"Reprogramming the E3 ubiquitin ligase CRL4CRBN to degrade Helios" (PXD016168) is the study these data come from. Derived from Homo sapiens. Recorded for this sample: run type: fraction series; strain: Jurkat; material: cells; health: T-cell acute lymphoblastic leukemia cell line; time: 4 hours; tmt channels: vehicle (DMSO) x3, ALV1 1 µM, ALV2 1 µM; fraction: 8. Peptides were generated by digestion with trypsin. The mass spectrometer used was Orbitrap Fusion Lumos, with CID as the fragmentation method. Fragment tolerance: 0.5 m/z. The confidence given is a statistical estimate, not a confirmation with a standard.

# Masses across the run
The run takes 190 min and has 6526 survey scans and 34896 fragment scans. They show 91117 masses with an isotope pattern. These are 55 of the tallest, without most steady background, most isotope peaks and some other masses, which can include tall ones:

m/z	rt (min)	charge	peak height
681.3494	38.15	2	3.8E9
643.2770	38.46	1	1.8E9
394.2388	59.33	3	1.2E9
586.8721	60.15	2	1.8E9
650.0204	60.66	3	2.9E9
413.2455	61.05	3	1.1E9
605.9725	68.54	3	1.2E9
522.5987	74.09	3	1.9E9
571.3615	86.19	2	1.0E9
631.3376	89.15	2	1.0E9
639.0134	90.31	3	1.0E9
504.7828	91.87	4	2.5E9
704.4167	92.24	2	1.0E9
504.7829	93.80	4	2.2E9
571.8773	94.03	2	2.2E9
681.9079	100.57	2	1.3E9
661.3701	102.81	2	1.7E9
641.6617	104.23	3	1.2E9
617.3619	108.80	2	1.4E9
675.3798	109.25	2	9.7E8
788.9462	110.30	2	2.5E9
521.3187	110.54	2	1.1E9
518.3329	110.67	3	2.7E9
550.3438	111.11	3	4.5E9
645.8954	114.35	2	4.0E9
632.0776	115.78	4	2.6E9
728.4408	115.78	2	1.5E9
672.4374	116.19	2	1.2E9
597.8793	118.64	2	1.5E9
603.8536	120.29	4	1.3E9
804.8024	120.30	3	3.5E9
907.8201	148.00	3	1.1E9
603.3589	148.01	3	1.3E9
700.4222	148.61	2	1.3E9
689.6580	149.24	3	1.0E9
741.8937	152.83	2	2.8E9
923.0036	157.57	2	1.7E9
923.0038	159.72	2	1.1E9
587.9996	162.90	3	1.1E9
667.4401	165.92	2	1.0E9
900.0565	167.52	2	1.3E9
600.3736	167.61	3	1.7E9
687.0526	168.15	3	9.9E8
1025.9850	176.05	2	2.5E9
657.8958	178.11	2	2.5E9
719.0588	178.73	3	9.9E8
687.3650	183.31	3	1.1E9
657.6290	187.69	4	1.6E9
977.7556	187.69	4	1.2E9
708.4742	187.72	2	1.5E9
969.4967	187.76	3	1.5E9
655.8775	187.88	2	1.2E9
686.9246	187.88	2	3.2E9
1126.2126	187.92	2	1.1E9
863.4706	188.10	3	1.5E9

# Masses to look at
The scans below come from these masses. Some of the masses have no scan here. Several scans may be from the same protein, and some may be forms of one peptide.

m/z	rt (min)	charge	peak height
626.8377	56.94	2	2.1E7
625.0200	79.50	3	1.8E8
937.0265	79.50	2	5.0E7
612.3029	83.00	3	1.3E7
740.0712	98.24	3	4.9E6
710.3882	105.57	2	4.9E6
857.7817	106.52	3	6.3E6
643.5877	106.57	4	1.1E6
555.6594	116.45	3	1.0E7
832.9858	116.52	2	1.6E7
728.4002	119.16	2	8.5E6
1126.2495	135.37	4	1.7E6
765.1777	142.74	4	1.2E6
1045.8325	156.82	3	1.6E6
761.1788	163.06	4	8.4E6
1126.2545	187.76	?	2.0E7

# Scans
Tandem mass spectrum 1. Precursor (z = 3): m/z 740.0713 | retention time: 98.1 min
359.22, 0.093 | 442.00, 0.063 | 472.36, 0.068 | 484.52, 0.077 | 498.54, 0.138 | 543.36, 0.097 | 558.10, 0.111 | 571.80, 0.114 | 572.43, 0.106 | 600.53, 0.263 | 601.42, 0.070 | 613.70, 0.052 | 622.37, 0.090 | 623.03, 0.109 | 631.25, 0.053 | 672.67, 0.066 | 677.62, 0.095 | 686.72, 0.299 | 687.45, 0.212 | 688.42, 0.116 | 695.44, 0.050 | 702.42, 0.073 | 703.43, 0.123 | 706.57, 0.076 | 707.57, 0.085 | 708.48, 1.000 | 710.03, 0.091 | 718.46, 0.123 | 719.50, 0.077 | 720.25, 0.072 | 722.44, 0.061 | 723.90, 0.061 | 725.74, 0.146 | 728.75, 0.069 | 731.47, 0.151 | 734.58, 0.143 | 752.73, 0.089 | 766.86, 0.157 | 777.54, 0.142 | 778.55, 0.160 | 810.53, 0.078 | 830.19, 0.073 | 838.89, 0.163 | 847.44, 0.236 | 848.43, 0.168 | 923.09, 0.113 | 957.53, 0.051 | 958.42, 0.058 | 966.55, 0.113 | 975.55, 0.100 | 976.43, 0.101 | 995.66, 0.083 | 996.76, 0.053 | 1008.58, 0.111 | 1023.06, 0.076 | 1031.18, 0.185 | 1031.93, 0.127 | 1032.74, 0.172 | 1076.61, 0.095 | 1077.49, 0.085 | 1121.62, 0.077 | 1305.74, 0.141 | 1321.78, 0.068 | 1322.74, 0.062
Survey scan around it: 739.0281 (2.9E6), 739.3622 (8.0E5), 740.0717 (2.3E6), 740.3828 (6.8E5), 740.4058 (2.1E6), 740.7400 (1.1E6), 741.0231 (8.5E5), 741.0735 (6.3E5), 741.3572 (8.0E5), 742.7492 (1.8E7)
Peptide matches:
1. [+229.1629]-QRPTIGLFTQC[+57.0215]SGPASLR [90%]
Source protein: Slit homolog 1 protein (SLIT1, O75093)
Assignments: {"442.00": "b6++", "498.54": "b7++", "543.36": "y5", "600.53": "y6", "601.42": "y6 13C", "622.37": "b9++", "677.62": "b10-H2O++", "686.72": "b10++", "687.45": "y7", "688.42": "y7 13C", "695.44": "b4-NH3", "766.86": "b11++", "838.89": "b13++", "847.44": "y8", "975.55": "y9", "995.66": "b7", "996.76": "b7 13C", "1076.61": "y10"}

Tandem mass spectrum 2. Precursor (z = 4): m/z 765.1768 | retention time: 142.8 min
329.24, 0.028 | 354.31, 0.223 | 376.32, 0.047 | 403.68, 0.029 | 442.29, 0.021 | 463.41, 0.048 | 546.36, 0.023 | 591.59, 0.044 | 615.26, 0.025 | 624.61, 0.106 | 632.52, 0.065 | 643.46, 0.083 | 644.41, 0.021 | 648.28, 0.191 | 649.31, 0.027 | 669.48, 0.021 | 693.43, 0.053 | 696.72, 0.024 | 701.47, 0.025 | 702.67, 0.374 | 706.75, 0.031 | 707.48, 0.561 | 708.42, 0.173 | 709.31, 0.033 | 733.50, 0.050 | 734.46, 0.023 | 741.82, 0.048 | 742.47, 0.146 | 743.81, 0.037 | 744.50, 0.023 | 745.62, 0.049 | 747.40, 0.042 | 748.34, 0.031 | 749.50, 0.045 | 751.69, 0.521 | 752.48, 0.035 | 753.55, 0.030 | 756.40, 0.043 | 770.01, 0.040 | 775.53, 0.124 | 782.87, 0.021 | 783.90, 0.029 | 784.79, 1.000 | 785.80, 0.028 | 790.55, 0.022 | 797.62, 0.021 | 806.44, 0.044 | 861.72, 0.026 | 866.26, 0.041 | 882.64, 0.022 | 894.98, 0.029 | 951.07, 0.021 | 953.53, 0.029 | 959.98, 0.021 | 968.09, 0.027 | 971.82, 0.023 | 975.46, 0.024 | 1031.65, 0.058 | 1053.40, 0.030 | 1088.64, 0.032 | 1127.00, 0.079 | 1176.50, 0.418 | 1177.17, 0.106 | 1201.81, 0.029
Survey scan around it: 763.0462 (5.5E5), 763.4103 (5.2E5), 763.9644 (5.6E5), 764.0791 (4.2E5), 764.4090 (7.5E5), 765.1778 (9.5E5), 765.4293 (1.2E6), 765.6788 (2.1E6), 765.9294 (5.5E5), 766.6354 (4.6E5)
Peptide matches:
1. [+229.1629]-IYWGTATTGK[+229.1629]PHVAYFVPM[+15.9949]SK[+229.1629] [99%]
Source protein: Tyrosine--tRNA ligase, cytoplasmic (YARS1, P54577)
Assignments: {"354.31": "y4++", "376.32": "y1", "463.41": "y2", "624.61": "b13+++", "648.28": "b14+++", "702.67": "b15+++", "707.48": "y4", "708.42": "y4 13C", "749.50": "b4", "751.69": "b16+++", "784.79": "b17+++", "806.44": "y5", "953.53": "y6", "968.09": "y13++", "1176.50": "b17++"}

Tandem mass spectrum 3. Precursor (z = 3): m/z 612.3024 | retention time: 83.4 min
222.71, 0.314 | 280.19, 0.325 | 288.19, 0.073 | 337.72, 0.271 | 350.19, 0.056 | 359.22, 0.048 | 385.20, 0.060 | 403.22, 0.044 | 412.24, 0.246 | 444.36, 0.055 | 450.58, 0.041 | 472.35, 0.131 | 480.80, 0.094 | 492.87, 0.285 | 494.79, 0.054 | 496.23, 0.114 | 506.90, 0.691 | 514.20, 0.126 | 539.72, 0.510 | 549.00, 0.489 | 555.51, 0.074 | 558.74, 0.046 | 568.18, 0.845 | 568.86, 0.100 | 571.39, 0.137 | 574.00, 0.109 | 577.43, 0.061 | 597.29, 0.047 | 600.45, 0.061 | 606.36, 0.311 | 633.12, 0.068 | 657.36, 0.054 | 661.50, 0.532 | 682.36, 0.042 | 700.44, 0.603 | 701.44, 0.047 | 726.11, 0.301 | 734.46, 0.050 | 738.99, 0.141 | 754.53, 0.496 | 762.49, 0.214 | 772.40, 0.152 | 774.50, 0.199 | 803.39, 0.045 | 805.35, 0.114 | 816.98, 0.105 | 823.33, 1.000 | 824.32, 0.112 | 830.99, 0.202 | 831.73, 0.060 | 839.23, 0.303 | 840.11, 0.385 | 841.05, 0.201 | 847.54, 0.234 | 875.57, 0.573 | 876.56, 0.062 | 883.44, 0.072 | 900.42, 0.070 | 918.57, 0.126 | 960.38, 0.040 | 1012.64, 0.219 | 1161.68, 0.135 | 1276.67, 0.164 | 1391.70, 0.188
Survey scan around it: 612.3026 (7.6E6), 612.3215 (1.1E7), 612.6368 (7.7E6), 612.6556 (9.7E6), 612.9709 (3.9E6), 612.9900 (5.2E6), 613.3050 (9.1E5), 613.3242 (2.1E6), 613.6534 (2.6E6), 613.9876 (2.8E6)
Peptide matches:
1. [+229.1629]-SLFGQLHPPDEGHGD [99%]
Source protein: Protein AATF (AATF, Q9NY61)
Assignments: {"385.20": "y4", "403.22": "y8-H2O++", "412.24": "y8++ or b2-H2O", "480.80": "y9++", "496.23": "y5-H2O", "506.90": "b7++", "514.20": "y5", "549.00": "b13+++", "555.51": "b8++", "568.18": "b14+++", "577.43": "b3", "606.36": "prec-H2O+++", "661.50": "b10++", "726.11": "b11++", "734.46": "a5", "754.53": "b12++", "762.49": "b5", "805.35": "y8-H2O", "823.33": "y8", "824.32": "y8 13C", "847.54": "a6", "875.57": "b6", "876.56": "b6 13C", "960.38": "y9", "1012.64": "b7"}

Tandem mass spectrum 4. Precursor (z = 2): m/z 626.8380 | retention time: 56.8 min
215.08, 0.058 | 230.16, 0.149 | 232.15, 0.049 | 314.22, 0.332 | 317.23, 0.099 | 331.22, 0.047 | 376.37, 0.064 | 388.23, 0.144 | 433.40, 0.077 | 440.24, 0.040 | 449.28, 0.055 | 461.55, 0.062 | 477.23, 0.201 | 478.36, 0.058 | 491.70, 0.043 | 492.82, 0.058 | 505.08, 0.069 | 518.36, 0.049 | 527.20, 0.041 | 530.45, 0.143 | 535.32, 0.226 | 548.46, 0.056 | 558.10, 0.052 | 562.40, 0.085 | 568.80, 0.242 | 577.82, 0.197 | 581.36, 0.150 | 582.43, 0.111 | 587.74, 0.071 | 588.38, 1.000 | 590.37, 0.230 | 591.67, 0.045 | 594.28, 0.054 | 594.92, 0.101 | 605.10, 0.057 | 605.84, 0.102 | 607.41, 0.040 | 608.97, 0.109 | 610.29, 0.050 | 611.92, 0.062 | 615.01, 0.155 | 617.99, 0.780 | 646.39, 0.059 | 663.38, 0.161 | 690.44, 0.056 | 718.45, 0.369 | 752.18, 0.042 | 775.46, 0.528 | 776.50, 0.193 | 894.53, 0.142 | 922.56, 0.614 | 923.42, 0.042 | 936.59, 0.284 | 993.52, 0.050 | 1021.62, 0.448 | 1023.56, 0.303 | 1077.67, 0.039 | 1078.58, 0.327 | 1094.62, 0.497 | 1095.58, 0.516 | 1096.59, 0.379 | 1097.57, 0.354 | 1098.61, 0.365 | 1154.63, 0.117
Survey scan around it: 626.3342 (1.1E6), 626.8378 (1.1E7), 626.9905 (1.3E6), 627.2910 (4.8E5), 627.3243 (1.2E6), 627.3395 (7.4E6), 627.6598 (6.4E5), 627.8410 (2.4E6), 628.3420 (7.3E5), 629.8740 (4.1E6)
Peptide matches:
1. [+229.1629]-SC[+57.0215]LQGFVGR [99%]
Source protein: Uncharacterized protein CXorf38 (CXorf38, Q8TB03)
Assignments: {"215.08": "y2-NH3", "232.15": "y2", "314.22": "y3-NH3", "317.23": "b1", "331.22": "y3", "449.28": "a2", "477.23": "b2", "518.36": "y5-NH3", "535.32": "y5", "562.40": "a3", "590.37": "b3", "617.99": "prec-H2O++", "646.39": "y6-NH3", "663.38": "y6", "690.44": "a4", "718.45": "b4", "775.46": "b5", "776.50": "y7", "894.53": "a6", "922.56": "b6", "923.42": "b6 13C", "936.59": "y8", "993.52": "a7", "1021.62": "b7", "1078.58": "b8"}

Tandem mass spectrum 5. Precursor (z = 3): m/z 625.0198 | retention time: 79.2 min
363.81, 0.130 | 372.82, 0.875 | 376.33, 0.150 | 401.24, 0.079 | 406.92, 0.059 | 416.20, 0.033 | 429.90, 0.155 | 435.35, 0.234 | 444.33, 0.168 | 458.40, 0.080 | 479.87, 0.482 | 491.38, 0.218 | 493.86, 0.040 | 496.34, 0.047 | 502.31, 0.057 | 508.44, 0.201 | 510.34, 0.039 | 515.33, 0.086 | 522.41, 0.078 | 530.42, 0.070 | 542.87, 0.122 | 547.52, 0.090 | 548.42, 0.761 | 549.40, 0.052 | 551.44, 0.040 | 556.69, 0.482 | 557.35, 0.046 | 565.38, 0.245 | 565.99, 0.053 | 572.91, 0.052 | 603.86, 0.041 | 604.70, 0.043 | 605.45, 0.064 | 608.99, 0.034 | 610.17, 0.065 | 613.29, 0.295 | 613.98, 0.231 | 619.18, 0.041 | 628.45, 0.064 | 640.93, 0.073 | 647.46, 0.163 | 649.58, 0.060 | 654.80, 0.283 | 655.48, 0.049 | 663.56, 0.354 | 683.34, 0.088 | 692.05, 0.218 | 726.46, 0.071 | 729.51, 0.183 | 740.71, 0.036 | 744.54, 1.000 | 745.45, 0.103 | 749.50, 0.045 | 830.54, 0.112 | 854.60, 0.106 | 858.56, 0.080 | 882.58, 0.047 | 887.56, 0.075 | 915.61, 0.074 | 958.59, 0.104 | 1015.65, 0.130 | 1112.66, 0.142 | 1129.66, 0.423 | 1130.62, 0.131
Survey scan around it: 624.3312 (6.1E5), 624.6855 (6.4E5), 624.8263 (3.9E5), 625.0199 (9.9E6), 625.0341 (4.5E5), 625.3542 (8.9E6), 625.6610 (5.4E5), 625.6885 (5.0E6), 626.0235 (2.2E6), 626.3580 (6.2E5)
Peptide matches:
1. [+229.1629]-ADVLTTGAGNPVGDK[+229.1629] [99%]
Source protein: Catalase (CAT, P04040)
Assignments: {"372.82": "y5++", "376.33": "y1", "416.20": "b2", "429.90": "y6++", "435.35": "b7-H2O++", "444.33": "b7++", "458.40": "y7++", "479.87": "b8++", "491.38": "y2", "493.86": "y8++", "508.44": "b9++", "515.33": "b3", "522.41": "y9++", "530.42": "y3-H2O", "548.42": "y3", "549.40": "y3 13C", "556.69": "b10-H2O++", "565.38": "b10++", "572.91": "y10++", "613.98": "b11++", "628.45": "b4", "647.46": "y4", "663.56": "b12++", "692.05": "b13++", "726.46": "y5-H2O", "729.51": "b5 or y13++", "744.54": "y5", "745.45": "y5 13C", "749.50": "b14++", "830.54": "b6", "858.56": "y6", "887.56": "b7", "915.61": "y7", "958.59": "b8", "1015.65": "b9", "1112.66": "b10-NH3", "1129.66": "b10", "1130.62": "b10 13C"}

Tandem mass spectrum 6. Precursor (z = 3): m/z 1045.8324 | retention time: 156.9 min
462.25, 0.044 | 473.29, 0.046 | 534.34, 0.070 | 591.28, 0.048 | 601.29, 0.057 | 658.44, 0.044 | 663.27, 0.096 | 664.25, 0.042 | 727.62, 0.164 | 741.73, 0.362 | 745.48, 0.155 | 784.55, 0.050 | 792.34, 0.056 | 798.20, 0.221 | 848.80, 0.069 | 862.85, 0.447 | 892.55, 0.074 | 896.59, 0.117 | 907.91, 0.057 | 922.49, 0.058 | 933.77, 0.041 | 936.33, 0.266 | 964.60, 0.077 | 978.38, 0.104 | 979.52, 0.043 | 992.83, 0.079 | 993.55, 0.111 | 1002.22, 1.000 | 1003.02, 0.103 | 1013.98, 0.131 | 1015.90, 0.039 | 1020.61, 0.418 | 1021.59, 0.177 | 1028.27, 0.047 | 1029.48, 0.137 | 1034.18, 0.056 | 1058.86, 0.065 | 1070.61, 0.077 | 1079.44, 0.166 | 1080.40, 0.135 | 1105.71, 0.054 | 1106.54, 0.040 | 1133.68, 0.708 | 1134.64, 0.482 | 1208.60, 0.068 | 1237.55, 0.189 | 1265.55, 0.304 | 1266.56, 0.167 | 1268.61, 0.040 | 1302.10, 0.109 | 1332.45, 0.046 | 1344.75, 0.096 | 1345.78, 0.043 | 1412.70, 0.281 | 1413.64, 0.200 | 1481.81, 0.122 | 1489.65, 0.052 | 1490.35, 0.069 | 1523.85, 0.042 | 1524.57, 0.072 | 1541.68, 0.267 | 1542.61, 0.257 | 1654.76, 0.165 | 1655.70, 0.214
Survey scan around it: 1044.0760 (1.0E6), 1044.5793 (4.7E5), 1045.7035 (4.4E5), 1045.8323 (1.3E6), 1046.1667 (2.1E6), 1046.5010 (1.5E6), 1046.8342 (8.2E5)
Peptide matches:
1. [+229.1629]-GSVGAGSFQLPGGHLEFGETWEEC[+57.0215]AQR [99%]
Source protein: Nucleotide triphosphate diphosphatase NUDT15 (NUDT15, Q9NV35)
Assignments: {"473.29": "b3", "534.34": "y4", "601.29": "b5", "658.44": "b6", "663.27": "y5", "664.25": "y5 13C", "741.73": "b14++", "745.48": "b7", "792.34": "y6", "798.20": "b15++", "862.85": "b16++", "892.55": "b8", "896.59": "y14++", "936.33": "b17++", "964.60": "b18++", "978.38": "y7", "979.52": "y7 13C", "1002.22": "y17++", "1020.61": "b9", "1021.59": "b9 13C", "1029.48": "b19++", "1070.61": "b20-H2O++", "1079.44": "y8", "1080.40": "y8 13C", "1105.71": "a10", "1133.68": "b10", "1134.64": "b10 13C", "1208.60": "y9", "1237.55": "b22++", "1265.55": "y10", "1266.56": "y10 13C", "1302.10": "b23++", "1344.75": "b13", "1345.78": "b13 13C", "1412.70": "y11", "1413.64": "y11 13C", "1481.81": "b14", "1524.57": "y12-NH3", "1541.68": "y12", "1542.61": "y12 13C", "1654.76": "y13"}

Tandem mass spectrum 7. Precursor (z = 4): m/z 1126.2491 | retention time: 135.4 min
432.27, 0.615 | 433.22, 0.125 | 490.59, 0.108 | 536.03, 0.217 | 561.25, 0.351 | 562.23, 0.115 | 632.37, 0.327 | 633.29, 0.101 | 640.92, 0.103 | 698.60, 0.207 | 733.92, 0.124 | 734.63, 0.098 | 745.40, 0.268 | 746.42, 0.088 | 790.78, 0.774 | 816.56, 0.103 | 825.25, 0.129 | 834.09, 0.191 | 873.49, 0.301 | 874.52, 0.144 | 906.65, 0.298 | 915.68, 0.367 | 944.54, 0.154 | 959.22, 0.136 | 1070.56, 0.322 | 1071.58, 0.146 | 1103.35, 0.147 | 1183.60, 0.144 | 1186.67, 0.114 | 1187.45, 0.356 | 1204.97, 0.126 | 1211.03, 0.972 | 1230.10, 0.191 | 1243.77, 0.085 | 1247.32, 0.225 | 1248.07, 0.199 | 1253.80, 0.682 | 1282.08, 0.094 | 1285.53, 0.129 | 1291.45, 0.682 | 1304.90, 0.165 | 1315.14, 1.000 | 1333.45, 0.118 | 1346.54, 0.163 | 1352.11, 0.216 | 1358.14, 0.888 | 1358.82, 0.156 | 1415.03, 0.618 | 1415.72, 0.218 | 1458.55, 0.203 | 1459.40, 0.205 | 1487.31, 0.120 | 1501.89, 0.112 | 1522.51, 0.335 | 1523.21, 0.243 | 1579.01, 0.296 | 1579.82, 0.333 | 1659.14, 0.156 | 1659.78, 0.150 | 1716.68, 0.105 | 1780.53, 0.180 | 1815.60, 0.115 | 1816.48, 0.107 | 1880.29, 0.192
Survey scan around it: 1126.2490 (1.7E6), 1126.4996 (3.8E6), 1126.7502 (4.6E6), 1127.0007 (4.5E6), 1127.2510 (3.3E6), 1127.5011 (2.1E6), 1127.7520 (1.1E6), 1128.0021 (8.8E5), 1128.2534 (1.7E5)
Peptide matches:
1. [+229.1629]-C[+57.0215]VHGQC[+57.0215]VPLDALSYSC[+57.0215]QC[+57.0215]QDGYSGALC[+57.0215]NQAGALAEPC[+57.0215]R [99%]
Source protein: Slit homolog 1 protein (SLIT1, O75093)
Assignments: {"432.27": "y3", "433.22": "y3 13C", "536.03": "b7++", "561.25": "y4", "562.23": "y4 13C", "632.37": "y5", "633.29": "y5 13C", "640.92": "b9++", "698.60": "b10++", "733.92": "b11++", "745.40": "y6", "746.42": "y6 13C", "790.78": "b12++", "816.56": "y7", "834.09": "b13++", "873.49": "y8", "874.52": "y8 13C", "915.68": "b14++", "944.54": "y9", "959.22": "b15++", "1070.56": "b7", "1071.58": "b7 13C", "1103.35": "b17++", "1186.67": "y11", "1247.32": "b19++", "1304.90": "b20++", "1333.45": "b21++", "1346.54": "y12", "1415.03": "b22++", "1458.55": "b23++", "1522.51": "b25++", "1579.01": "b26++", "1579.82": "b12", "1659.14": "b27++ or y30-H2O++", "1716.68": "y31++", "1815.60": "b30++"}

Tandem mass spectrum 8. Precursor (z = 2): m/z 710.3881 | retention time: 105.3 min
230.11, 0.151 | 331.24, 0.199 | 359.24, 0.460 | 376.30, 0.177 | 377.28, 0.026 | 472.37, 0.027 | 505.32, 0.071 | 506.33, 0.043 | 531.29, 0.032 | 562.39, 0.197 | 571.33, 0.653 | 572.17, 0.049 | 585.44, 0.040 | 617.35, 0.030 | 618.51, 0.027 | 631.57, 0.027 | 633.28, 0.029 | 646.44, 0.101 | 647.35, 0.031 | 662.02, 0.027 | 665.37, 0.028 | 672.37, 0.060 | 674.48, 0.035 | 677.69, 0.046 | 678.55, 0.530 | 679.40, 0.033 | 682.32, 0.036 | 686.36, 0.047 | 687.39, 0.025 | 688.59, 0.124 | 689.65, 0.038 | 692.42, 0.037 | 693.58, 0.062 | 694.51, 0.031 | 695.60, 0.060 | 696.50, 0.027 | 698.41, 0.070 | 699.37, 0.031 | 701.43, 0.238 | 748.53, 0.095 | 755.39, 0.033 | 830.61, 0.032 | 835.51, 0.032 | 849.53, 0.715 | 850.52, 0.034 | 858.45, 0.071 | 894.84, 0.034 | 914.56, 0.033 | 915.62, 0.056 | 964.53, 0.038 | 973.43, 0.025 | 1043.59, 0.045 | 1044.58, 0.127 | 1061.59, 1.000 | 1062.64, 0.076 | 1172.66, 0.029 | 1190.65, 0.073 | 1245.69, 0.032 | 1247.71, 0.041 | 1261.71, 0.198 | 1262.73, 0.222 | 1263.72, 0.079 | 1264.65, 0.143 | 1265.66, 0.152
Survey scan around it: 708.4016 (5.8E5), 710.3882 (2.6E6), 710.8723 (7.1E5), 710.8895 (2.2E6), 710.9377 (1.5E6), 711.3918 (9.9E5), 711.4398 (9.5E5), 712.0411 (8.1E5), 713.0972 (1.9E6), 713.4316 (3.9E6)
Peptide matches:
1. [+229.1629]-EPDTWWK[+229.1629] [99%]
Source protein: NEDD4-binding protein 2 (N4BP2, Q86UW6)
Assignments: {"331.24": "a1", "359.24": "b1", "376.30": "y1", "377.28": "y1 13C", "531.29": "y6++", "562.39": "y2", "571.33": "b3", "572.17": "b3 13C", "672.37": "b4", "701.43": "prec-H2O++", "748.53": "y3", "849.53": "y4", "850.52": "y4 13C", "858.45": "b5", "964.53": "y5", "1043.59": "y6-H2O", "1044.58": "b6", "1061.59": "y6", "1062.64": "y6 13C"}

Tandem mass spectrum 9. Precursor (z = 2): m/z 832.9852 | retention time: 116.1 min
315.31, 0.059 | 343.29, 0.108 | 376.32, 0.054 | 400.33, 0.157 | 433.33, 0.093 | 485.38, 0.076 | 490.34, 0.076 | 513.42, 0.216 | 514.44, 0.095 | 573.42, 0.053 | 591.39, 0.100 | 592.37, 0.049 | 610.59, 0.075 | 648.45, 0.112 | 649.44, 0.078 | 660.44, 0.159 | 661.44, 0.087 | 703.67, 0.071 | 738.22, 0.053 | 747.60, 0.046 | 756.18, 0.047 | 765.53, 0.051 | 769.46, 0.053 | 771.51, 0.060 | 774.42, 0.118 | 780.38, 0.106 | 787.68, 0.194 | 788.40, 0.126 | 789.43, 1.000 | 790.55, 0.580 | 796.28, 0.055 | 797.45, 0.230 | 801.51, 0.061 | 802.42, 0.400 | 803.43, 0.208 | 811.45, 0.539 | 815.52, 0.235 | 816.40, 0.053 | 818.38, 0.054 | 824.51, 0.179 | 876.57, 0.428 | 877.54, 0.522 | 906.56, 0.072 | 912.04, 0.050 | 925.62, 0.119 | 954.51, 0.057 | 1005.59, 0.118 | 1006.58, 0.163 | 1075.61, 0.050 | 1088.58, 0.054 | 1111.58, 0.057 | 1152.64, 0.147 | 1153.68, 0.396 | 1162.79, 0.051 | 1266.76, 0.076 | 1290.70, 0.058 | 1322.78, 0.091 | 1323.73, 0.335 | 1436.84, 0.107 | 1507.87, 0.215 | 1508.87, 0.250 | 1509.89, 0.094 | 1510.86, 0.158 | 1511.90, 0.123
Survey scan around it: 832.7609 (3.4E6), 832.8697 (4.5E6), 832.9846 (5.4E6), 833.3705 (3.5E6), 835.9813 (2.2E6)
Peptide matches:
1. [+229.1629]-IGIFESPTGTGK[+229.1629] [99%]
Source protein: ATP-dependent DNA helicase DDX11 (DDX11, Q96FC9) (or a close relative)
Assignments: {"315.31": "a1", "343.29": "b1", "376.32": "y1", "400.33": "b2", "433.33": "y2", "485.38": "a3", "513.42": "b3", "514.44": "b3 13C", "573.42": "y4-H2O", "591.39": "y4", "592.37": "y4 13C", "660.44": "b4", "661.44": "b4 13C", "789.43": "y6 or b5", "876.57": "y7", "1005.59": "y8", "1152.64": "y9", "1322.78": "y11"}

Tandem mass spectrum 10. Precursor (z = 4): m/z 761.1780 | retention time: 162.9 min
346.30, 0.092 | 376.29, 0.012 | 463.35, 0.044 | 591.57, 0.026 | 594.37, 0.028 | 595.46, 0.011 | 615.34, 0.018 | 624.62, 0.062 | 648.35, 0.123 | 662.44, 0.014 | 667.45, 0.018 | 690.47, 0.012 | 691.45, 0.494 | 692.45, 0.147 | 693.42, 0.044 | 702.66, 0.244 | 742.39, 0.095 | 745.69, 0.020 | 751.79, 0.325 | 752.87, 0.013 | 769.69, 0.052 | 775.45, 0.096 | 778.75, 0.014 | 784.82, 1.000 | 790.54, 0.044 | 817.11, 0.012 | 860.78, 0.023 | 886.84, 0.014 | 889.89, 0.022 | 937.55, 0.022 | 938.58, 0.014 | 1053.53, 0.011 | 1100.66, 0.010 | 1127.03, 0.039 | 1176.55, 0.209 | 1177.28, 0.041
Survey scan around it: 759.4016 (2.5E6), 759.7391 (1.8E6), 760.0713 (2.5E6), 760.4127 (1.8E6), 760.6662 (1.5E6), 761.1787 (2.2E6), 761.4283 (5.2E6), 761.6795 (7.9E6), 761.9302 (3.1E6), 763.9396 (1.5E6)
Against scan 2, this peptide measures about 16.00 Da lighter. Shared peaks include scan 2's b13+++, b14+++, b15+++, b16+++, b17++, y1 and y2. Moved by the same mass, divided by the ion's charge: scan 2's y4 to 691.45, y4++ to 346.30, y5 to 790.54, y6 to 937.55.
Peptide matches:
1. [+229.1629]-IYWGTATTGK[+229.1629]PHVAYFVPMSK[+229.1629] [99%]
Source protein: Tyrosine--tRNA ligase, cytoplasmic (YARS1, P54577)
Assignments: {"346.30": "y4++", "376.29": "y1", "463.35": "y2", "594.37": "y3", "595.46": "y3 13C", "624.62": "b13+++", "648.35": "b14+++", "691.45": "y4", "702.66": "b15+++", "751.79": "b16+++", "769.69": "b10++", "790.54": "y5", "860.78": "b19+++", "937.55": "y6", "938.58": "y6 13C", "1100.66": "y7", "1176.55": "b17++"}

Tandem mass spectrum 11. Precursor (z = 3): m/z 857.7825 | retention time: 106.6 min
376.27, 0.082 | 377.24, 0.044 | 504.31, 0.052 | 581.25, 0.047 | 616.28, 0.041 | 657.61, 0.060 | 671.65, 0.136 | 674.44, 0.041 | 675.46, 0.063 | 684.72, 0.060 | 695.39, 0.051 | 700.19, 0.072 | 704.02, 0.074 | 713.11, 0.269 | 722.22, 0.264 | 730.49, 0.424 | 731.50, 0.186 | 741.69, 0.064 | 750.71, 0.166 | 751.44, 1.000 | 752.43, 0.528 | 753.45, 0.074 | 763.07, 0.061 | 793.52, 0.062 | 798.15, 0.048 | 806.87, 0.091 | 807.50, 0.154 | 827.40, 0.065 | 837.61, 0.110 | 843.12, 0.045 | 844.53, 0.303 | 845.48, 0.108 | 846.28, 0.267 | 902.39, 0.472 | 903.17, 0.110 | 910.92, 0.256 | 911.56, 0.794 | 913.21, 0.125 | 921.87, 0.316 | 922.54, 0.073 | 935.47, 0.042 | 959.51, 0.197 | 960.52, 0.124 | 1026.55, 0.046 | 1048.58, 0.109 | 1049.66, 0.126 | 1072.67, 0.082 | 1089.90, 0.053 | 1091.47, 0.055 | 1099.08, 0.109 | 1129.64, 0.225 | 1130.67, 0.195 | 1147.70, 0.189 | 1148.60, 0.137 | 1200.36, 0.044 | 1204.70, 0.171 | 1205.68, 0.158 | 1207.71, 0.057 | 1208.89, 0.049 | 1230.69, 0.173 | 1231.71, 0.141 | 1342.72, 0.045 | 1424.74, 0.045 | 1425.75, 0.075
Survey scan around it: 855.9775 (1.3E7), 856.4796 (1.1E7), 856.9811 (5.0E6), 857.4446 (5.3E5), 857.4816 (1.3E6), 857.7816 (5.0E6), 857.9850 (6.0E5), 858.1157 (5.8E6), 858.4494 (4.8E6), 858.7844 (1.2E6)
Peptide matches:
1. [+229.1629]-FMQDPSLVGHTGLDNPEQK[+229.1629] [99%]
Source protein: NEDD4-binding protein 2 (N4BP2, Q86UW6)
Assignments: {"376.27": "y1", "504.31": "y2", "671.65": "b10++", "675.46": "y10-H2O++", "704.02": "y11-H2O++", "713.11": "y11++ or b11-H2O++", "722.22": "b11++", "730.49": "y4", "731.50": "y4 13C", "750.71": "b12++", "751.44": "b4", "752.43": "b4 13C", "798.15": "b13-H2O++", "806.87": "b13++", "844.53": "y5", "845.48": "y5 13C", "910.92": "y15++", "921.87": "b15++", "935.47": "b6", "959.51": "y6", "960.52": "y6 13C", "1048.58": "b7", "1072.67": "y7", "1129.64": "y8", "1147.70": "b8", "1148.60": "b8 13C", "1204.70": "b9", "1205.68": "b9 13C", "1230.69": "y9", "1231.71": "y9 13C", "1425.75": "b11-NH3"}

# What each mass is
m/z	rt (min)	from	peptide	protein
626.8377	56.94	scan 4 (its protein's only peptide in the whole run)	[+229.1629]-SC[+57.0215]LQGFVGR	CXorf38 (rests on one peptide)
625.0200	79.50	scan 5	[+229.1629]-ADVLTTGAGNPVGDK[+229.1629]	CAT
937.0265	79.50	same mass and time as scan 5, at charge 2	[+229.1629]-ADVLTTGAGNPVGDK[+229.1629]	CAT
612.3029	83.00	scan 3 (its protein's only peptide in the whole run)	[+229.1629]-SLFGQLHPPDEGHGD	AATF (rests on one peptide)
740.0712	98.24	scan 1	[+229.1629]-QRPTIGLFTQC[+57.0215]SGPASLR	SLIT1
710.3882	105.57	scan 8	[+229.1629]-EPDTWWK[+229.1629]	N4BP2
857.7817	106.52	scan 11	[+229.1629]-FMQDPSLVGHTGLDNPEQK[+229.1629]	N4BP2
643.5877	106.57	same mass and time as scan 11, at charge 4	[+229.1629]-FMQDPSLVGHTGLDNPEQK[+229.1629]	N4BP2
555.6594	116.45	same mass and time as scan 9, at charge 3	[+229.1629]-IGIFESPTGTGK[+229.1629]	DDX11 (or a close relative)
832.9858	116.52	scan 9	[+229.1629]-IGIFESPTGTGK[+229.1629]	DDX11 (or a close relative)
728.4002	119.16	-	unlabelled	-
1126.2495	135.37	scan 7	[+229.1629]-C[+57.0215]VHGQC[+57.0215]VPLDALSYSC[+57.0215]QC[+57.0215]QDGYSGALC[+57.0215]NQAGALAEPC[+57.0215]R	SLIT1
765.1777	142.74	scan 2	[+229.1629]-IYWGTATTGK[+229.1629]PHVAYFVPM[+15.9949]SK[+229.1629]	YARS1
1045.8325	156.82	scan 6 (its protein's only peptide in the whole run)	[+229.1629]-GSVGAGSFQLPGGHLEFGETWEEC[+57.0215]AQR	NUDT15 (rests on one peptide)
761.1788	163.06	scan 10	[+229.1629]-IYWGTATTGK[+229.1629]PHVAYFVPMSK[+229.1629]	YARS1
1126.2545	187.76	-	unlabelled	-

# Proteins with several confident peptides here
- Scans 1 and 7: 2 peptides of Slit homolog 1 protein (SLIT1, O75093). These scans cover residues 232-249 and 1386-1423 of its 1534 residues.
- Scans 8 and 11: 2 peptides of NEDD4-binding protein 2 (N4BP2, Q86UW6). These scans cover residues 541-547 and 1441-1459 of its 1770 residues.